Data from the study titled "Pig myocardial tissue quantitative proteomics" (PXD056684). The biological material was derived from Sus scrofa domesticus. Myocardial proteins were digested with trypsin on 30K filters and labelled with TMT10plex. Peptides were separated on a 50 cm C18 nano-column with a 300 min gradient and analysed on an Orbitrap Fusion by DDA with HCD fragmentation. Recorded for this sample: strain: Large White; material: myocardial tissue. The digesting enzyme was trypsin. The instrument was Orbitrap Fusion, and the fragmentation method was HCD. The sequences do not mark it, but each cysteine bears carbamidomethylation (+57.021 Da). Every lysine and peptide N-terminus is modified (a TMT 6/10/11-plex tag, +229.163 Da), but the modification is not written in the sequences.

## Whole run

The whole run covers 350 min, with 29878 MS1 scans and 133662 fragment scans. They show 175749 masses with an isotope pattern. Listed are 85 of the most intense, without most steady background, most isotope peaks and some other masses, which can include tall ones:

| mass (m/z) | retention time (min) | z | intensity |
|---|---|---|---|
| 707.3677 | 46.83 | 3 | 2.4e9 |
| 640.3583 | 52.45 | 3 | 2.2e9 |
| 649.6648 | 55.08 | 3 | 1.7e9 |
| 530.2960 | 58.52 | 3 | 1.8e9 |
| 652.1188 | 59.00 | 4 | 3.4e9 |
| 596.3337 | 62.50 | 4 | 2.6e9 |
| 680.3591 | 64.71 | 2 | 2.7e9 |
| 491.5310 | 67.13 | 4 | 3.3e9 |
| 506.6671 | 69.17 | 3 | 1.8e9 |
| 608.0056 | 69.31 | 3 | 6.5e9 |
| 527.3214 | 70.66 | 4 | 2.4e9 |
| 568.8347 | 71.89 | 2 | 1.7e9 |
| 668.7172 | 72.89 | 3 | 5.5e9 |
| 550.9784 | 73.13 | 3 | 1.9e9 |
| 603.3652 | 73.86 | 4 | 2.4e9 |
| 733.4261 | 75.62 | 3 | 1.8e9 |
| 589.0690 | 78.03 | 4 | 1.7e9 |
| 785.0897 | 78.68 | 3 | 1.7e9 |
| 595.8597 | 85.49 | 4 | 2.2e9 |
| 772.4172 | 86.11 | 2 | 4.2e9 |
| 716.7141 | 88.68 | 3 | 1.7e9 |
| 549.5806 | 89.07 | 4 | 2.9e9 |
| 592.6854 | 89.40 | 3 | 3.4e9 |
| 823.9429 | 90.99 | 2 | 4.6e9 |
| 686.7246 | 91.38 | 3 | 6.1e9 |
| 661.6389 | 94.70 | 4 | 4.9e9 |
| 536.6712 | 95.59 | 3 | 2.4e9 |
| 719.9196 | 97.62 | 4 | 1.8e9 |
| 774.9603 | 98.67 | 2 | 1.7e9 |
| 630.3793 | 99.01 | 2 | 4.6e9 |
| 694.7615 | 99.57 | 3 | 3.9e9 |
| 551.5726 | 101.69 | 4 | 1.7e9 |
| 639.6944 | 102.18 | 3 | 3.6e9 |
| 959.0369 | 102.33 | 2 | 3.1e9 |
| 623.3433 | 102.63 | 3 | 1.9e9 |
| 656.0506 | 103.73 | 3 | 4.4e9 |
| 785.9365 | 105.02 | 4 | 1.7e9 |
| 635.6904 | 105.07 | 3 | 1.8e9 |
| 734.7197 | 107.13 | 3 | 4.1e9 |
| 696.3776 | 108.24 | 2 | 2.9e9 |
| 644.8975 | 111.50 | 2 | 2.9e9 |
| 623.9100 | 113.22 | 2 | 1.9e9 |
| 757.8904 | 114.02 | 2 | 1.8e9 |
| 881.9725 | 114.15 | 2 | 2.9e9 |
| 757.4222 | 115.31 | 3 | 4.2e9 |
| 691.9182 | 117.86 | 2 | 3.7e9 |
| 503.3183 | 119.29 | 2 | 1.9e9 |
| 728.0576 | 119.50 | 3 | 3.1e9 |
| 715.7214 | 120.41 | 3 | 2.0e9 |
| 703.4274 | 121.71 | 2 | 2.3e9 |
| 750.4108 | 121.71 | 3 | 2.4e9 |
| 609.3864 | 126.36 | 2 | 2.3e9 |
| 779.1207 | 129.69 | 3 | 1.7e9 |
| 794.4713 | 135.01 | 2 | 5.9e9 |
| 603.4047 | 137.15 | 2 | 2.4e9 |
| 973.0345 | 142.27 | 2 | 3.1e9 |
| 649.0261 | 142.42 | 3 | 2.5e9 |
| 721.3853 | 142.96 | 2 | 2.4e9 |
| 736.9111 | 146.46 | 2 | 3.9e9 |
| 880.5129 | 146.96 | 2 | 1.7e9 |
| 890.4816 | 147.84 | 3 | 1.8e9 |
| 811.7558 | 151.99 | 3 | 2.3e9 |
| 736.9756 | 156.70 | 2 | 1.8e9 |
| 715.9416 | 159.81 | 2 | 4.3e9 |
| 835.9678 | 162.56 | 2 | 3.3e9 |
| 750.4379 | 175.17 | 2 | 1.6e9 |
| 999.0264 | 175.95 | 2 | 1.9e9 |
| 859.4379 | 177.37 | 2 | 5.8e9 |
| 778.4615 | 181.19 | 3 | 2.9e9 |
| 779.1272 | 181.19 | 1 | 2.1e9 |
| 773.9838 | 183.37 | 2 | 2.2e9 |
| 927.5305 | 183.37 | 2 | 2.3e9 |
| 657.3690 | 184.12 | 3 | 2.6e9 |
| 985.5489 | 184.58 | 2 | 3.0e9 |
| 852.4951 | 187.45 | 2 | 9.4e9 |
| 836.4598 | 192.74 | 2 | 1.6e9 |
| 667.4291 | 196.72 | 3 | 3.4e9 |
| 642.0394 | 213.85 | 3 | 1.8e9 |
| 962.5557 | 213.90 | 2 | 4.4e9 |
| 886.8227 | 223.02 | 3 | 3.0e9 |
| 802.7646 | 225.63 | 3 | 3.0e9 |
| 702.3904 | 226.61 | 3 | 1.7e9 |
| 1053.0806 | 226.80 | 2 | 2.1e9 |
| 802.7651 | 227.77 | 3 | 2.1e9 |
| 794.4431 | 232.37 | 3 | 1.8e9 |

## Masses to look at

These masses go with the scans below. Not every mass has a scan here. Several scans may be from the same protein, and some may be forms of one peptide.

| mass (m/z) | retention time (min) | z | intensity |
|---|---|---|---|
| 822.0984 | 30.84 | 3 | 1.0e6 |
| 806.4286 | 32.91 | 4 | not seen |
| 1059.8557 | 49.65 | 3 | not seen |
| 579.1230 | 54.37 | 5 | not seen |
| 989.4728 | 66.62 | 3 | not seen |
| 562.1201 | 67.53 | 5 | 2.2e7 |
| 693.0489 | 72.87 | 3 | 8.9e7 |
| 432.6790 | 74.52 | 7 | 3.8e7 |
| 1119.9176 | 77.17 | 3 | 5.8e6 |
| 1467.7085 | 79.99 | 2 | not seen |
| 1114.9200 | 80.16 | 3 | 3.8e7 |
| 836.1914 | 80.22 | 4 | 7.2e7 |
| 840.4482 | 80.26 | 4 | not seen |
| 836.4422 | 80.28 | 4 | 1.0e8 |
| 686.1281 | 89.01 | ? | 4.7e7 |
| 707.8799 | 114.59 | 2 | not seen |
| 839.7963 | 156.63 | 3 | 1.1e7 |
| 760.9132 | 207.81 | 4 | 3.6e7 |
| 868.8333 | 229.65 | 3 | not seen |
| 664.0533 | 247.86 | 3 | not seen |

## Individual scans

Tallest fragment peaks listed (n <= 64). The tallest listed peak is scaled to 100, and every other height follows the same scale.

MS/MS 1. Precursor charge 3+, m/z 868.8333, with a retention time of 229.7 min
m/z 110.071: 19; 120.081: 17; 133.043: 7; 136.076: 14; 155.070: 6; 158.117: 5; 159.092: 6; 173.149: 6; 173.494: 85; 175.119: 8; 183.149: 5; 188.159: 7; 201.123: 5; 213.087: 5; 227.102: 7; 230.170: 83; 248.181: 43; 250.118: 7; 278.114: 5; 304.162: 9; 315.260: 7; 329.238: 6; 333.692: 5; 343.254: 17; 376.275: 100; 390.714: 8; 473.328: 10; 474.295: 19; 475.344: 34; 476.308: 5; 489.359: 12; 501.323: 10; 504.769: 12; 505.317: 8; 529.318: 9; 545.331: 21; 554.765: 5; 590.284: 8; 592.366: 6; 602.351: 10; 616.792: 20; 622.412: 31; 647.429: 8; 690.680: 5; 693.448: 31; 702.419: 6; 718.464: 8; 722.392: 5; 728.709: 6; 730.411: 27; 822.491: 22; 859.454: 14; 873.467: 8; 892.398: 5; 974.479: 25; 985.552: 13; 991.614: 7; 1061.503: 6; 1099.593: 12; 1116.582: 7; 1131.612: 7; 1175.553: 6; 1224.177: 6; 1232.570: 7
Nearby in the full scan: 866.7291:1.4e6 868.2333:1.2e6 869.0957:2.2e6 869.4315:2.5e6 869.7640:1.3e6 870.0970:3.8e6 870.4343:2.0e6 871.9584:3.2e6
ID: LTGWADVSGALAELKEEK
Confidence in the match: 90%
Alternative assignments: none
Fragment annotation: [(159.092, "W immonium"), (230.170, "cleaved tag"), (315.260, "a1"), (343.254, "b1"), (376.275, "y1"), (473.328, "a3"), (501.323, "b3"), (505.317, "y2"), (873.467, "b6"), (991.614, "y4"), (1116.582, "b9"), (1131.612, "y17^2")]
Looks chimeric with: LMAGQEDSNGCINYEAFVK, charge 3, m/z 868.76; its peaks: b2 474.295, y2 475.344, b3 545.331, b4 602.351, y3 622.412, y4 693.448, b5 730.411, y5 822.491, b6 859.454, b7 974.479, y6 985.552, y7 1099.593, b9 1175.553, b10 1232.570

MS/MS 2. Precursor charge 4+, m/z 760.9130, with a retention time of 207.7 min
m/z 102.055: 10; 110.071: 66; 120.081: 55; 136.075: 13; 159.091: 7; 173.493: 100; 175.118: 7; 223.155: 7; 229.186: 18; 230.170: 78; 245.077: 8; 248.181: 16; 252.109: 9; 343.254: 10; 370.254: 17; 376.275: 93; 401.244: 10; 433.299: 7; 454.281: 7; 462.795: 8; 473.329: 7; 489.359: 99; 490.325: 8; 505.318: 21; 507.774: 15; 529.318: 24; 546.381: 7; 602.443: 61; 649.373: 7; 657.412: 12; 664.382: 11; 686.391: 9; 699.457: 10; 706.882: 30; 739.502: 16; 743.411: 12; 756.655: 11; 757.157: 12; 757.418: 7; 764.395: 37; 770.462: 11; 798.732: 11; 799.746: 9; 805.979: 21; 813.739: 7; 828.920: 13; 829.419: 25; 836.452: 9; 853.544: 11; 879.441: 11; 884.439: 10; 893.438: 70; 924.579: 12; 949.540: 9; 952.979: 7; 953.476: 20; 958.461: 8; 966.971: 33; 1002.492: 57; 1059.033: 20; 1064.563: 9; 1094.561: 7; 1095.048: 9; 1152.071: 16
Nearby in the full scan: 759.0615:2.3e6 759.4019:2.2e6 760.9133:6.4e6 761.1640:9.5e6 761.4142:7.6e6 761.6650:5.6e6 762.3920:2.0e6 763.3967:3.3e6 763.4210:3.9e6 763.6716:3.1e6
ID: LADVDRDGLLDDEEFALANHLIK
Confidence in the match: 99%
Alternative assignments: none
Fragment annotation: [(102.055, "E immonium"), (110.071, "H immonium"), (120.081, "F immonium"), (230.170, "cleaved tag"), (245.077, "internal-DE"), (252.109, "internal-NH"), (343.254, "b1"), (370.254, "y4^2"), (376.275, "y1"), (454.281, "y6-NH3^2"), (462.795, "y6^2"), (489.359, "y2"), (507.774, "b7^2"), (529.318, "b3"), (602.443, "y3"), (649.373, "b10^2"), (706.882, "b11^2"), (739.502, "y4"), (743.411, "b5"), (756.655, "precursor-NH3^4"), (764.395, "b12^2"), (813.739, "b20^3"), (828.920, "b13^2"), (853.544, "y5"), (884.439, "b14-H2O^2"), (893.438, "b14^2"), (924.579, "y6"), (958.461, "b15-NH3^2"), (966.971, "b15^2"), (1002.492, "b16^2"), (1059.033, "b17^2"), (1094.561, "b18^2")]

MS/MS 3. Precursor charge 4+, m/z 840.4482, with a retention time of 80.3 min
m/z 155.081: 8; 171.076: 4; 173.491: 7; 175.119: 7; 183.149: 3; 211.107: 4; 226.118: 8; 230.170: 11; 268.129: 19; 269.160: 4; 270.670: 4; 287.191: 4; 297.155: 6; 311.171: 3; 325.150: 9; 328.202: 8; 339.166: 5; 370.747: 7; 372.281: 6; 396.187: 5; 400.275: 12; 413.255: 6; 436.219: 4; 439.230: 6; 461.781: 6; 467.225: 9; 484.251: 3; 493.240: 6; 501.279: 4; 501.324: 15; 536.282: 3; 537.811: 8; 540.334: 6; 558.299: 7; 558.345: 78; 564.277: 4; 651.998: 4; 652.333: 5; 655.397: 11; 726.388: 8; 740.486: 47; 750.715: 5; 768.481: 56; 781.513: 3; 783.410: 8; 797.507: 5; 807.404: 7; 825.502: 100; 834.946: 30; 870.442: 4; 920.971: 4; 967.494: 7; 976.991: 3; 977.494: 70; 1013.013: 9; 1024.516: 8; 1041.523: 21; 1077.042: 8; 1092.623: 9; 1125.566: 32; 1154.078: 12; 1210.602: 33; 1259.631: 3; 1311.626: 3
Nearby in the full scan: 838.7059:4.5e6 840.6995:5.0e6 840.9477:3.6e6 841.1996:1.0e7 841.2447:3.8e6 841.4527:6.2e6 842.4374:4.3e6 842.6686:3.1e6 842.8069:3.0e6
ID: no reliable match

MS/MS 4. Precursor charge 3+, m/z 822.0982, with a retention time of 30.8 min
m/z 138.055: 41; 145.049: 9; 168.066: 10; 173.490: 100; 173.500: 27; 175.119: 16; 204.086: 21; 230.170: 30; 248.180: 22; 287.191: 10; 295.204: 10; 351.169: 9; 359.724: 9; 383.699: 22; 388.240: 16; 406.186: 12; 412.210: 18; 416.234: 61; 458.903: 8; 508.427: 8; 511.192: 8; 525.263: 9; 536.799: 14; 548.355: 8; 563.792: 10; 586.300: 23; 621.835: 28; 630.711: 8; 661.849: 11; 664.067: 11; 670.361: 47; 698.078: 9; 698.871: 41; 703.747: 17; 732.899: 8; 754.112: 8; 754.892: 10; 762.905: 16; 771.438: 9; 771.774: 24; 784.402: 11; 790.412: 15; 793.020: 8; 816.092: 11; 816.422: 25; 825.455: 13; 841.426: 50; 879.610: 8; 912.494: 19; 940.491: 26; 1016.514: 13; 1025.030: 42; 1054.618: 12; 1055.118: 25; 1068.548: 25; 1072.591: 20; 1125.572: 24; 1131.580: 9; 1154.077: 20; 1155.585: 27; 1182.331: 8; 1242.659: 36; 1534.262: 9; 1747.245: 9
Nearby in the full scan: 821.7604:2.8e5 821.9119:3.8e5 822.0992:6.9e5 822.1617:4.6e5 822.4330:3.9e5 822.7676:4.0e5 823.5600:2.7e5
ID: GEP(ox)GPTGVQGPP(ox)GPAGEEGKR
Confidence in the match: 75%
Alternative assignments: none
Fragment annotation: [(175.119, "y1"), (230.170, "cleaved tag"), (287.191, "b1"), (295.204, "y3^2"), (359.724, "y4^2"), (388.240, "a2"), (416.234, "b2"), (525.263, "internal-P(ox)GPTGV"), (536.799, "y8^2"), (586.300, "b4"), (621.835, "y10^2"), (661.849, "y11-NH3^2"), (670.361, "y11^2"), (698.871, "y12^2"), (762.905, "y13^2"), (784.402, "b6"), (816.092, "precursor-H2O^3"), (816.422, "precursor-NH3^3"), (841.426, "b7"), (912.494, "a8"), (940.491, "b8"), (1016.514, "y19-NH3^2"), (1025.030, "y19^2"), (1068.548, "b9"), (1072.591, "y8"), (1125.572, "b10"), (1242.659, "y10")]

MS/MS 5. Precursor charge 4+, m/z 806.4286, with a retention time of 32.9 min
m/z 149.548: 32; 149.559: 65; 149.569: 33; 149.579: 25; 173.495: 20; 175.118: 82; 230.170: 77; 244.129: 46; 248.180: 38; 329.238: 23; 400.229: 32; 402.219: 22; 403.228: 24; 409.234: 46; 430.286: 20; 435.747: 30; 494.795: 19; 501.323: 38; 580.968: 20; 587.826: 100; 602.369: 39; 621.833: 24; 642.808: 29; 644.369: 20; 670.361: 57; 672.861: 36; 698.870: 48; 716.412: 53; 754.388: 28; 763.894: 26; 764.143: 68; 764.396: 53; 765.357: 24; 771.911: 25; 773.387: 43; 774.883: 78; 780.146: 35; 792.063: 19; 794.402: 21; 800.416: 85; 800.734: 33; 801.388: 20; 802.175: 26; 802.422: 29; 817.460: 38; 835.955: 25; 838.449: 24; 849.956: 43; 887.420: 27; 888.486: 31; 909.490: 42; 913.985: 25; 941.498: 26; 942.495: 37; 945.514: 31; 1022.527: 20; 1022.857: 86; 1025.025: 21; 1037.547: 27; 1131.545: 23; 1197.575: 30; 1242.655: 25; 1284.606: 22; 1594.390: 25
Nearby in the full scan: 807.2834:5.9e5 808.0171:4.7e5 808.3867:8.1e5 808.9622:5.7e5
ID: GDTGAKGEP(ox)GPTGVQGPP(ox)GPAGEEGKR
Confidence in the match: 35%
Alternative assignments: none
Fragment annotation: [(175.118, "y1"), (230.170, "cleaved tag"), (402.219, "b2"), (494.795, "b6^2"), (587.826, "b8^2"), (621.833, "y10^2"), (670.361, "y11^2"), (672.861, "b10^2"), (698.870, "y12^2"), (754.388, "y13-NH3^2"), (771.911, "b12^2"), (800.416, "b13^2"), (802.175, "precursor-NH3^4"), (802.422, "precursor-NH3^4 isotope"), (849.956, "b14^2"), (913.985, "b15^2"), (942.495, "b16^2"), (1025.025, "y19^2"), (1242.655, "y10")]

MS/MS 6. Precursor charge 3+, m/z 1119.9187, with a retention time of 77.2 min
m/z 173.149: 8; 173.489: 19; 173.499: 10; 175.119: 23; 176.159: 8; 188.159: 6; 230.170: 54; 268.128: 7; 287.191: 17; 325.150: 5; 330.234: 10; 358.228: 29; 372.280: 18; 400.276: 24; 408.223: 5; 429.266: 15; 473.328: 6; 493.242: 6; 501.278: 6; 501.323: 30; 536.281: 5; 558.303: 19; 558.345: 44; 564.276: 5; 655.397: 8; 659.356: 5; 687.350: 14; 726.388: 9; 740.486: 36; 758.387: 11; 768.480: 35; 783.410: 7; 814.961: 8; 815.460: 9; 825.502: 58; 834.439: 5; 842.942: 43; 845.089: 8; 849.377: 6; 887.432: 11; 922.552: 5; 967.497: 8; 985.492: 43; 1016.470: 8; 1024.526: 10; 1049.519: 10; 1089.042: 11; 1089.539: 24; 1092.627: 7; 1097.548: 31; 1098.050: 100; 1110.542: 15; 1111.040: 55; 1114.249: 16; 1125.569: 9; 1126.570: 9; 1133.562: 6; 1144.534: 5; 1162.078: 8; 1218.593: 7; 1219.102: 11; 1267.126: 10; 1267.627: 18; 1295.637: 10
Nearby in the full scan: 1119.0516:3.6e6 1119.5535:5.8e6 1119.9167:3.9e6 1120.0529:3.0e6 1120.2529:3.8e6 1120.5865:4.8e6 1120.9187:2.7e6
ID: GLTGPIGPP(ox)GPAGAP(ox)GDKGETGP(ox)SGPAGPTGAR
Confidence in the match: 45%
Alternative assignments: GLTGPIGPP(ox)GP(ox)AGAP(ox)GDKGETGPSGPAGPTGAR, probability 20%
Fragment annotation for the first candidate: [(175.119, "y1"), (230.170, "cleaved tag"), (268.128, "internal-GPP(ox)"), (287.191, "b1"), (325.150, "internal-GPP(ox)G"), (372.280, "a2"), (400.276, "b2"), (473.328, "a3"), (493.242, "internal-PP(ox)GPAG"), (501.278, "y5"), (501.323, "b3"), (558.303, "y6"), (558.345, "b4"), (655.397, "b5"), (659.356, "internal-DKGE"), (726.388, "y8"), (740.486, "a6"), (768.480, "b6"), (783.410, "y9"), (825.502, "b7"), (842.942, "y16^2"), (922.552, "b8"), (985.492, "y19^2"), (1024.526, "y32^3"), (1049.519, "y21^2"), (1092.627, "b10"), (1114.249, "precursor-NH3^3"), (1133.562, "y23^2"), (1162.078, "y24^2"), (1218.593, "y25^2"), (1219.102, "y25^2 isotope"), (1267.126, "y26^2"), (1267.627, "y26^2 isotope"), (1295.637, "y27^2")]

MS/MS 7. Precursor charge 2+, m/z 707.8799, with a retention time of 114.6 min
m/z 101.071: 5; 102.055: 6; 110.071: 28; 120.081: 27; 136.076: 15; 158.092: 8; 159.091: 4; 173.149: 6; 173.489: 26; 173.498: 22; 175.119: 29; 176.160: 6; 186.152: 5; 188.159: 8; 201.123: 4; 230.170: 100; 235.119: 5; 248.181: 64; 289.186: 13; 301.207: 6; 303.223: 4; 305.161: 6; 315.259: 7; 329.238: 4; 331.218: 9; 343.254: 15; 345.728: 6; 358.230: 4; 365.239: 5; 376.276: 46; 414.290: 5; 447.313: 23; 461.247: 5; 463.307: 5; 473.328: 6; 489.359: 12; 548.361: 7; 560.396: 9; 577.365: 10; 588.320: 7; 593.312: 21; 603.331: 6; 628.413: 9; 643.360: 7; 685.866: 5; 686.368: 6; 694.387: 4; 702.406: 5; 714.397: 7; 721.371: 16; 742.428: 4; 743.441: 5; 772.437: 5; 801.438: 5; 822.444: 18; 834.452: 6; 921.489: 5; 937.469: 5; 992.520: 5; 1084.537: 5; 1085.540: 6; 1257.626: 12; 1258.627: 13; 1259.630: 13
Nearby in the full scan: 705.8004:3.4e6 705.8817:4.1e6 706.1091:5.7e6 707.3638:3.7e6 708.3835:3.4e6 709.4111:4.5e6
ID: TFDQISATFR
Confidence in the match: 99%
Alternative assignments: none
Fragment annotation: [(101.071, "Q immonium"), (120.081, "F immonium"), (158.092, "y1-NH3"), (175.119, "y1"), (230.170, "cleaved tag"), (303.223, "a1"), (305.161, "y2-NH3"), (331.218, "b1"), (593.312, "b3"), (694.387, "y6"), (721.371, "b4"), (822.444, "y7"), (834.452, "b5"), (921.489, "b6"), (937.469, "y8"), (992.520, "b7"), (1084.537, "y9"), (1085.540, "y9 isotope")]

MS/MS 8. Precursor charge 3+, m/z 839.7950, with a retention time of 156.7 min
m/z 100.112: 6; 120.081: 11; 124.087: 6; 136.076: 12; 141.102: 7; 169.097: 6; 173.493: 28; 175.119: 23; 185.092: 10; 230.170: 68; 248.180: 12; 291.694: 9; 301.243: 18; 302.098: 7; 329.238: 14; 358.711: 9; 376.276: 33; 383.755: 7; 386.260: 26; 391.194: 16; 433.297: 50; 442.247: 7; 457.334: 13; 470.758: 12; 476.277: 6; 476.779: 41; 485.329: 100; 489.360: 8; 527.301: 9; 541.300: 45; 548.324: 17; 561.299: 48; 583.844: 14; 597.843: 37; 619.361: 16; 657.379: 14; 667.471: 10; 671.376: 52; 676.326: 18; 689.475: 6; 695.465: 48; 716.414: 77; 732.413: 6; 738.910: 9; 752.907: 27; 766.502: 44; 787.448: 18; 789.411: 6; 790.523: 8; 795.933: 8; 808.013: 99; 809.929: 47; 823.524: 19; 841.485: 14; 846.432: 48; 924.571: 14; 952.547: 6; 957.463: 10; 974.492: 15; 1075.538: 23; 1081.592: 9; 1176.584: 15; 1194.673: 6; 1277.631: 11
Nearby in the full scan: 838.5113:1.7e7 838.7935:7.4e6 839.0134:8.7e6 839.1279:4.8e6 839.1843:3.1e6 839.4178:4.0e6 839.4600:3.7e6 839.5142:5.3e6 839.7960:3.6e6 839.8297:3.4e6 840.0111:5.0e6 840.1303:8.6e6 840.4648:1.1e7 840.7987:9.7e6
ID: unassigned

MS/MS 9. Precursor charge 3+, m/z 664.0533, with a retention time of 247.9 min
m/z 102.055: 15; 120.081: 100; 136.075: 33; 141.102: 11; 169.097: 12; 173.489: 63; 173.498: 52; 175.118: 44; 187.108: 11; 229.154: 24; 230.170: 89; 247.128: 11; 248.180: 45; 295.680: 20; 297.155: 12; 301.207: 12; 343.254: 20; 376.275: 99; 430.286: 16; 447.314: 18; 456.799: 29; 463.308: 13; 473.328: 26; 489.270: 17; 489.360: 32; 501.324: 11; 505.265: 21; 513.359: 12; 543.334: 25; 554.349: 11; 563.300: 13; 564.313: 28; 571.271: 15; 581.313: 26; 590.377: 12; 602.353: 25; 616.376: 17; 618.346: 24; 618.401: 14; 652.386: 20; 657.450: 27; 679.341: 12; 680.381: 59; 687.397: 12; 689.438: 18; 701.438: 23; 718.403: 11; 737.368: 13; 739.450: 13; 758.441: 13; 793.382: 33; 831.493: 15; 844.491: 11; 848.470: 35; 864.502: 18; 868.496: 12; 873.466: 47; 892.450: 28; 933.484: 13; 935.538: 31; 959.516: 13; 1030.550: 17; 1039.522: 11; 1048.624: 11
ID: LTGWADVSGALAELK selected as M+1
Confidence in the match: 99%
Alternative assignments: none
Fragment annotation: [(102.055, "E immonium"), (230.170, "cleaved tag"), (343.254, "b1"), (376.275, "y1"), (473.328, "a3"), (489.360, "y2"), (501.324, "b3"), (618.401, "y3"), (687.397, "b4"), (689.438, "y4"), (758.441, "b5"), (873.466, "b6")]

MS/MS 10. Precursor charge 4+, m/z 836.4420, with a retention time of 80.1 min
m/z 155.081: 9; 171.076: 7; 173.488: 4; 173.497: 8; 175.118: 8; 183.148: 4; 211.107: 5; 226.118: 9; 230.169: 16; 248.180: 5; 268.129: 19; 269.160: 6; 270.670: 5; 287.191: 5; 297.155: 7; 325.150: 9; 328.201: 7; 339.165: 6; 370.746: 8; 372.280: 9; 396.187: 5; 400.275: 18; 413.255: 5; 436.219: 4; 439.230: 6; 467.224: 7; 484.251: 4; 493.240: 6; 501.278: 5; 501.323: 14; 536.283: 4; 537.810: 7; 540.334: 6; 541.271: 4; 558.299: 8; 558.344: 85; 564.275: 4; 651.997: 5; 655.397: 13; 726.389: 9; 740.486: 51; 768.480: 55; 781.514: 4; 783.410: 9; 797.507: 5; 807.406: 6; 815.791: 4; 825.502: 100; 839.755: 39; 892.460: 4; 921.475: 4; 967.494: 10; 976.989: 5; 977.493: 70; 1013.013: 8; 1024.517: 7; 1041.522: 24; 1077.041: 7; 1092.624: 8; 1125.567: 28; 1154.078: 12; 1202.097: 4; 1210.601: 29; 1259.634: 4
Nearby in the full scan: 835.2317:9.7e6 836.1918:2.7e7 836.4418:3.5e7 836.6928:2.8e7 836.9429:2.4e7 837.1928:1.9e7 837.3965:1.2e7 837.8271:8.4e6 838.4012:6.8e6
ID: GDAGAPGAPGSQGAPGLQGMPGERGAAGLPGPK selected as M+1
Confidence in the match: 35%
Alternative assignments: none
Fragment annotation: [(230.169, "cleaved tag"), (287.191, "b1"), (370.746, "y5^2"), (740.486, "y5"), (797.507, "y6")]

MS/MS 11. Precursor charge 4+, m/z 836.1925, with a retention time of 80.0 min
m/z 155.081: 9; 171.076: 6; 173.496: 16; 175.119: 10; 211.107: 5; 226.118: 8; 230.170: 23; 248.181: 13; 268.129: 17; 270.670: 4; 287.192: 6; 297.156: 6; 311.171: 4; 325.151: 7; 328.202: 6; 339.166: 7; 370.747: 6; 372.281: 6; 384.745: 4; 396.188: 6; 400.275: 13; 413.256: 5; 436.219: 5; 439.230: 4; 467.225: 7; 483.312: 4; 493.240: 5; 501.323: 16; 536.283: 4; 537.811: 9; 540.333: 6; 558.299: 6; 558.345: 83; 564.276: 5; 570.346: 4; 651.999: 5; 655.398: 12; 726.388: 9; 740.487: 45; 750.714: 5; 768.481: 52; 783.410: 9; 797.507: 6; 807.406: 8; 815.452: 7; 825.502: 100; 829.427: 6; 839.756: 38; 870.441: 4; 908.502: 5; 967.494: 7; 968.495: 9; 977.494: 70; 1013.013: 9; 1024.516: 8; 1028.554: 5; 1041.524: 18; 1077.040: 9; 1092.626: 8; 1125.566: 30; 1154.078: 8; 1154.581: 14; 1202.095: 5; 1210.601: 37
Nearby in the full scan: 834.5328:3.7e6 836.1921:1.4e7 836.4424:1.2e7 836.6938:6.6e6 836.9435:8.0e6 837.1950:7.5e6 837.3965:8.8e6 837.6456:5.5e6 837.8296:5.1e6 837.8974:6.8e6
ID: GLTGPIGPP(ox)GPAGAP(ox)GDKGETGPSGPAGPTGAR
Confidence in the match: 70%
Alternative assignments: none
Fragment annotation: [(155.081, "internal-GP"), (171.076, "internal-P(ox)G"), (175.119, "y1"), (211.107, "internal-PP(ox)"), (226.118, "internal-GPA"), (230.170, "cleaved tag"), (268.129, "internal-GPP(ox)"), (287.192, "b1"), (297.156, "internal-PAGA"), (325.151, "internal-GPP(ox)G"), (339.166, "internal-P(ox)GPA"), (372.281, "a2"), (396.188, "internal-P(ox)GPAG"), (400.275, "b2"), (436.219, "internal-PP(ox)GPA"), (467.225, "internal-P(ox)GPAGA"), (483.312, "b3-H2O"), (493.240, "internal-PP(ox)GPAG"), (501.323, "b3"), (540.333, "b4-H2O"), (558.299, "y6"), (558.345, "b4"), (651.999, "y19^3"), (655.398, "b5"), (726.388, "y8"), (740.487, "a6"), (750.714, "y23^3"), (768.481, "b6"), (783.410, "y9"), (797.507, "a7"), (807.406, "y25^3"), (825.502, "b7"), (829.427, "internal-P(ox)GDKGE"), (839.756, "y26^3"), (870.441, "y10"), (967.494, "y11"), (968.495, "y19-H2O^2"), (977.494, "y19^2"), (1013.013, "y20^2"), (1024.516, "y12"), (1041.524, "y21^2"), (1077.040, "y22^2"), (1092.626, "b10"), (1125.566, "y13"), (1154.078, "y24^2"), (1154.581, "y24^2 isotope"), (1202.095, "y25-NH3^2"), (1210.601, "y25^2")]

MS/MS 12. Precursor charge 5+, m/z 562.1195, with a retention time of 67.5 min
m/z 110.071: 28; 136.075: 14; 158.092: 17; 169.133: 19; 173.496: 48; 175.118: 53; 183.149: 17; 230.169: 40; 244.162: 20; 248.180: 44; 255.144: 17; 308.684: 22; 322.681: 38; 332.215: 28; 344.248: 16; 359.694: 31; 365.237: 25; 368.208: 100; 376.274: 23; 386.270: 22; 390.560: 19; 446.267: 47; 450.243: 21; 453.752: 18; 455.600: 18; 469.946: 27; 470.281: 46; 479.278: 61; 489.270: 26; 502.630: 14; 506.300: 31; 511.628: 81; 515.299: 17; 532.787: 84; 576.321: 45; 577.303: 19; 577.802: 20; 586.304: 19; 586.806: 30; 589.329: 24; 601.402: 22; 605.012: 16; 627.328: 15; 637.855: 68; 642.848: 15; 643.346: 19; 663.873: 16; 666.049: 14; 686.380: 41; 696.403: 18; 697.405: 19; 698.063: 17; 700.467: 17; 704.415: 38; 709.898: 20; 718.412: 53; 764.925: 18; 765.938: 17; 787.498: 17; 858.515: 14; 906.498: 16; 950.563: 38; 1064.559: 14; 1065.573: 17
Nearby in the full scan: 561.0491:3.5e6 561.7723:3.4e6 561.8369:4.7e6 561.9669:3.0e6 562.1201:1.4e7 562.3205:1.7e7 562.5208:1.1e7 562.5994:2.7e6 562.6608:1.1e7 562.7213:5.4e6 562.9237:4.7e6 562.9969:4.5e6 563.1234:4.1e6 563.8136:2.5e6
ID: unidentified

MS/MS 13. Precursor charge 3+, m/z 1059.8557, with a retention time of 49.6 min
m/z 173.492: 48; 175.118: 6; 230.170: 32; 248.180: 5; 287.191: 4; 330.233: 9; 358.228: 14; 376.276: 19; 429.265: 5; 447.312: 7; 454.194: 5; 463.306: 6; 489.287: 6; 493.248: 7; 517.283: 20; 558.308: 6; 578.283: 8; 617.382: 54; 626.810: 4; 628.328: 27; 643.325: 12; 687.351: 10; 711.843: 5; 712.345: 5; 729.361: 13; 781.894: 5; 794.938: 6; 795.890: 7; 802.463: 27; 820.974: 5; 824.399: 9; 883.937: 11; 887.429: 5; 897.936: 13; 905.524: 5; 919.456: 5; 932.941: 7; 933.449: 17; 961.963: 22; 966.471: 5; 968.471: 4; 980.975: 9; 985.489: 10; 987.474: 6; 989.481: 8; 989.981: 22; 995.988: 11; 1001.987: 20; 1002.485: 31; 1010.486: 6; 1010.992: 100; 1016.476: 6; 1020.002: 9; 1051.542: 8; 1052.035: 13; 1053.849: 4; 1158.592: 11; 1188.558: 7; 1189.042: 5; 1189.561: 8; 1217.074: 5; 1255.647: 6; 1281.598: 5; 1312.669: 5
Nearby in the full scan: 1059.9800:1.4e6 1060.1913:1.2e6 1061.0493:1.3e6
ID: GAP(ox)GDRGEP(ox)GPP(ox)GPAGFAGPP(ox)GADGQP(ox)GAK
Confidence in the match: 70%
Alternative assignments: none
Fragment annotation: [(230.170, "cleaved tag"), (287.191, "b1"), (330.233, "a2"), (358.228, "b2"), (376.276, "y1"), (447.312, "y2"), (454.194, "internal-PP(ox)GAD"), (493.248, "b8^2"), (578.283, "b10^2"), (617.382, "y4"), (626.810, "b11^2"), (628.328, "y11^2"), (643.325, "b5"), (711.843, "b13^2"), (712.345, "b13^2 isotope"), (795.890, "b15^2"), (802.463, "y6"), (824.399, "b16^2"), (897.936, "b17^2"), (933.449, "b18^2"), (961.963, "b19^2"), (968.471, "b8-NH3"), (985.489, "b8"), (1010.486, "b20^2"), (1053.849, "precursor-H2O^3"), (1158.592, "y10"), (1188.558, "b24^2"), (1217.074, "b25^2"), (1255.647, "y11"), (1312.669, "y12")]

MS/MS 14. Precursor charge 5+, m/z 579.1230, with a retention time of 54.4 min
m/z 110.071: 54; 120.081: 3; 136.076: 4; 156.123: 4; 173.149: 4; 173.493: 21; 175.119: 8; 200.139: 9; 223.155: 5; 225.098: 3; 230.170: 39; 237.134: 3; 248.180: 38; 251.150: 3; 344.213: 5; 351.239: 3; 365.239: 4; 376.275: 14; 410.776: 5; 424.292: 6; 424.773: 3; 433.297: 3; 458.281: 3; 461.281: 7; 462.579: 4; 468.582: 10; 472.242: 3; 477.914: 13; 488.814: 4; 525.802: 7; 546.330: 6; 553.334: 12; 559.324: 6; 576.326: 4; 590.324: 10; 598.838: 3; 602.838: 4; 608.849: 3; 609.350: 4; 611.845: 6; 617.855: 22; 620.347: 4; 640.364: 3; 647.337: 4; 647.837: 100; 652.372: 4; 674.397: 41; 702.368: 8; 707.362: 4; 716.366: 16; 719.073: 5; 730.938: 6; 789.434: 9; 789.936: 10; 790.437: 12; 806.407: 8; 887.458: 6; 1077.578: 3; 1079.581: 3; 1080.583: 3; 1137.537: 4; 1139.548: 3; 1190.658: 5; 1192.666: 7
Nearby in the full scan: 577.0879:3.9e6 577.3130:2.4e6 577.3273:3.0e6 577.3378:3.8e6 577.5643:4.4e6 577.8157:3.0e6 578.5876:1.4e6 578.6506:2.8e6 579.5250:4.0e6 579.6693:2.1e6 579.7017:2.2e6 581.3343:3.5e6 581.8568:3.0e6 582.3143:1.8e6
ID: NYGKEEDHILEEENKK
Confidence in the match: 99%
Alternative assignments: none
Fragment annotation: [(110.071, "H immonium"), (136.076, "Y immonium"), (223.155, "internal-HI-CO"), (230.170, "cleaved tag"), (251.150, "internal-HI"), (344.213, "b1"), (376.275, "y1"), (424.292, "y3^2"), (461.281, "b4^2"), (477.914, "b8^3"), (488.814, "y4^2"), (525.802, "b5^2"), (553.334, "y5^2"), (590.324, "b6^2"), (608.849, "y6-H2O^2"), (609.350, "y6-H2O^2 isotope"), (617.855, "y6^2"), (647.837, "b7^2"), (674.397, "y7^2"), (707.362, "b8-H2O^2"), (716.366, "b8^2"), (730.938, "y8^2")]

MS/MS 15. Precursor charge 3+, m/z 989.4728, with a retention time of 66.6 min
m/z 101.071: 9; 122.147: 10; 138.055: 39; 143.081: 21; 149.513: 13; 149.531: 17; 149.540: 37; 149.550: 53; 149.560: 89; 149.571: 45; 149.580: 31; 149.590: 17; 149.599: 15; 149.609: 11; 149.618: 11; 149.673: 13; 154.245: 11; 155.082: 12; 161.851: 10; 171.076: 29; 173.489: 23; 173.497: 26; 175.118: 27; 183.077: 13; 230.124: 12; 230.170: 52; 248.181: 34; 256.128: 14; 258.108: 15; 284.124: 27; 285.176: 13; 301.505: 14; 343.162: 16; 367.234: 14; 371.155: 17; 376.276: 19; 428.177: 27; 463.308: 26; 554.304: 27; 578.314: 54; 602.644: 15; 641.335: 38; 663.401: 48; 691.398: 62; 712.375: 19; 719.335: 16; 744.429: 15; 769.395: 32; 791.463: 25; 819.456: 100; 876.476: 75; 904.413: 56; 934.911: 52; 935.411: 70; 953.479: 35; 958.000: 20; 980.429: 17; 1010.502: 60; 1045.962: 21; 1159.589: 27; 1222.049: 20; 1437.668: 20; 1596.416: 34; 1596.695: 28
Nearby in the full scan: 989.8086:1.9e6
ID: GFSGLQGP(ox)P(ox)GP(ox)P(ox)GSP(ox)GEQGPSGASGPAGPR
Confidence in the match: 40%
Alternative assignments: none
Fragment annotation: [(101.071, "Q immonium"), (175.118, "y1"), (230.170, "cleaved tag"), (258.108, "internal-P(ox)GS"), (284.124, "internal-GP(ox)P(ox)"), (371.155, "internal-P(ox)P(ox)GS"), (428.177, "internal-P(ox)GEQ"), (554.304, "y6"), (578.314, "b4"), (641.335, "y7"), (663.401, "a5"), (691.398, "b5"), (712.375, "y8"), (719.335, "y16^2"), (769.395, "y9"), (791.463, "a6"), (819.456, "b6"), (876.476, "b7"), (904.413, "y20^2"), (953.479, "y11"), (1010.502, "y12"), (1045.962, "y23^2"), (1159.589, "b10"), (1437.668, "y16")]

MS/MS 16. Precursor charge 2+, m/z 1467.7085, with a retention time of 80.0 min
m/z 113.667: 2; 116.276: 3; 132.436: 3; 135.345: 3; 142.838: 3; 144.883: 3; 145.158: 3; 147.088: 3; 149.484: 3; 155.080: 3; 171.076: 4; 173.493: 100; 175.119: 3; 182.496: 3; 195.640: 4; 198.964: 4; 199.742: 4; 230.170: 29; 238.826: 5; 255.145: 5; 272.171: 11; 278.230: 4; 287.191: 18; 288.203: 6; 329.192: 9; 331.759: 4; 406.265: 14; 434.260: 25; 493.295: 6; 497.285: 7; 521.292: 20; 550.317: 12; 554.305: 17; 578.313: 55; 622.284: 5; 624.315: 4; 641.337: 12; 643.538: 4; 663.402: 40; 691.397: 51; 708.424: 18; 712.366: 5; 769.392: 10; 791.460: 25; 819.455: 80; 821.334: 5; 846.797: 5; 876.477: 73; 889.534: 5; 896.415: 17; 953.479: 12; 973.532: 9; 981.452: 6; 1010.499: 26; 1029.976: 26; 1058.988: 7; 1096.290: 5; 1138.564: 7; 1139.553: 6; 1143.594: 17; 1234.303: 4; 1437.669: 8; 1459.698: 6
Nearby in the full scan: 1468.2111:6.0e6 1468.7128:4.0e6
ID: GFSGLQGPP(ox)GPP(ox)GSP(ox)GEQGPSGASGPAGPR
Confidence in the match: 70%
Alternative assignments: none
Fragment annotation: [(155.080, "internal-GP"), (171.076, "internal-P(ox)G"), (175.119, "y1"), (230.170, "cleaved tag"), (255.145, "y2-NH3"), (272.171, "y2"), (287.191, "b1"), (329.192, "y3"), (406.265, "a2"), (434.260, "b2"), (493.295, "a3"), (497.285, "y5"), (521.292, "b3"), (550.317, "a4"), (554.305, "y6"), (578.313, "b4"), (624.315, "y7-NH3"), (641.337, "y7"), (663.402, "a5"), (691.397, "b5"), (712.366, "y8"), (769.392, "y9"), (791.460, "a6"), (819.455, "b6"), (876.477, "b7"), (896.415, "y20^2"), (953.479, "y11"), (973.532, "b8"), (981.452, "y22^2"), (1010.499, "y12"), (1029.976, "y23^2"), (1138.564, "y13"), (1143.594, "b10"), (1437.669, "y16")]

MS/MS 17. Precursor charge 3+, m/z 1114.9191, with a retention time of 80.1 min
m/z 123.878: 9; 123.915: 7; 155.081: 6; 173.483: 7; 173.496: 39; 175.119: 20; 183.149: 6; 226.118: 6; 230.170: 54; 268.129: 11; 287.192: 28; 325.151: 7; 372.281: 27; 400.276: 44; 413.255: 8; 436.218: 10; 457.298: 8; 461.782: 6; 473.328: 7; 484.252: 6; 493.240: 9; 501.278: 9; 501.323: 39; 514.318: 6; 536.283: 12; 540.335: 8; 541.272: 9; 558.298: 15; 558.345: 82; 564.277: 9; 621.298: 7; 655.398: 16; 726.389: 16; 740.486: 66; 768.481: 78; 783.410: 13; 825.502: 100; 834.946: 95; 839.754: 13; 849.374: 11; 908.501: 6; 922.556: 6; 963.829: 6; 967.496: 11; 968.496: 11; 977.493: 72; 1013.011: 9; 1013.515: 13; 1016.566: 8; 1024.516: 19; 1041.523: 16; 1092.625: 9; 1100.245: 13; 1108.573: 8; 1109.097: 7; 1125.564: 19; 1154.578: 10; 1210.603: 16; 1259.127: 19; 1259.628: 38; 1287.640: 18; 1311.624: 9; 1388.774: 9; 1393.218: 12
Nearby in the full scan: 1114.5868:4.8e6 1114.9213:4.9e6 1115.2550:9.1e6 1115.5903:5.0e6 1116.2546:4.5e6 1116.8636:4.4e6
ID: GDAGAPGAPGSQGAPGLQGMPGERGAAGLPGPK selected as M+1
Confidence in the match: 45%
Alternative assignments: GIRTQVTAADLFHAAVISREM(ox)LADLEGGR, probability 5%
Fragment annotation for the first candidate: [(230.170, "cleaved tag"), (287.192, "b1"), (461.782, "y8-NH3^2"), (473.328, "y2"), (740.486, "y5"), (922.556, "y8-NH3"), (1108.573, "precursor-H2O^3")]

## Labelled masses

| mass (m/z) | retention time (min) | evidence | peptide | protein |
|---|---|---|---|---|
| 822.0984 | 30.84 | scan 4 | GEP(ox)GPTGVQGPP(ox)GPAGEEGKR (uncertain) | COL1A1, if the peptide is right |
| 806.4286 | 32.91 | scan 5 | GDTGAKGEP(ox)GPTGVQGPP(ox)GPAGEEGKR (only a guess) | COL1A1, if the peptide is right |
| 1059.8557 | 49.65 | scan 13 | GAP(ox)GDRGEP(ox)GPP(ox)GPAGFAGPP(ox)GADGQP(ox)GAK (uncertain) | COL1A1, if the peptide is right |
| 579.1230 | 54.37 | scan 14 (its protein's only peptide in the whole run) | NYGKEEDHILEEENKK | BCAP29 (rests on one peptide) |
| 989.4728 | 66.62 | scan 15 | GFSGLQGP(ox)P(ox)GP(ox)P(ox)GSP(ox)GEQGPSGASGPAGPR (only a guess) | COL1A1, if the peptide is right |
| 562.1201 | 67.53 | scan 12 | unlabelled | - |
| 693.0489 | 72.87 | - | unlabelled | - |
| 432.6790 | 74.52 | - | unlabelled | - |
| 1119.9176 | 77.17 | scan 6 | GLTGPIGPP(ox)GPAGAP(ox)GDKGETGP(ox)SGPAGPTGAR (only a guess) | COL1A1, if the peptide is right |
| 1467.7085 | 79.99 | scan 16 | GFSGLQGPP(ox)GPP(ox)GSP(ox)GEQGPSGASGPAGPR (uncertain) | COL1A1, if the peptide is right |
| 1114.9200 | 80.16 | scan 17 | GDAGAPGAPGSQGAPGLQGMPGERGAAGLPGPK selected as M+1 (only a guess) | COL1A1, if the peptide is right |
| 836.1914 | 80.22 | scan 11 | GLTGPIGPP(ox)GPAGAP(ox)GDKGETGPSGPAGPTGAR (uncertain) | COL1A1, if the peptide is right |
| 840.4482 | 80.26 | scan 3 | unlabelled | - |
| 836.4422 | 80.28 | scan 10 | GDAGAPGAPGSQGAPGLQGMPGERGAAGLPGPK selected as M+1 (only a guess) | COL1A1, if the peptide is right |
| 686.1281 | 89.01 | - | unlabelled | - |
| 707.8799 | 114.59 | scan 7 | TFDQISATFR | Solute carrier family 2, facilitated glucose transporter member 4 (A0A4X1V0P3) |
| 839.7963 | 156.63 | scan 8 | unlabelled | - |
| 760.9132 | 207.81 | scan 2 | LADVDRDGLLDDEEFALANHLIK | EHD1 |
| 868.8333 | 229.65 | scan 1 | LTGWADVSGALAELKEEK | Solute carrier family 2, facilitated glucose transporter member 4 (A0A4X1V0P3) |
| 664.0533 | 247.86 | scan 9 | LTGWADVSGALAELK selected as M+1 | Solute carrier family 2, facilitated glucose transporter member 4 (A0A4X1V0P3) |

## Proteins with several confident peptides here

- Scans 1, 7 and 9: 3 peptides of Solute carrier family 2, facilitated glucose transporter member 4 (A0A4X1V0P3). These scans cover residues 247-264 and 475-484 of its 509 residues.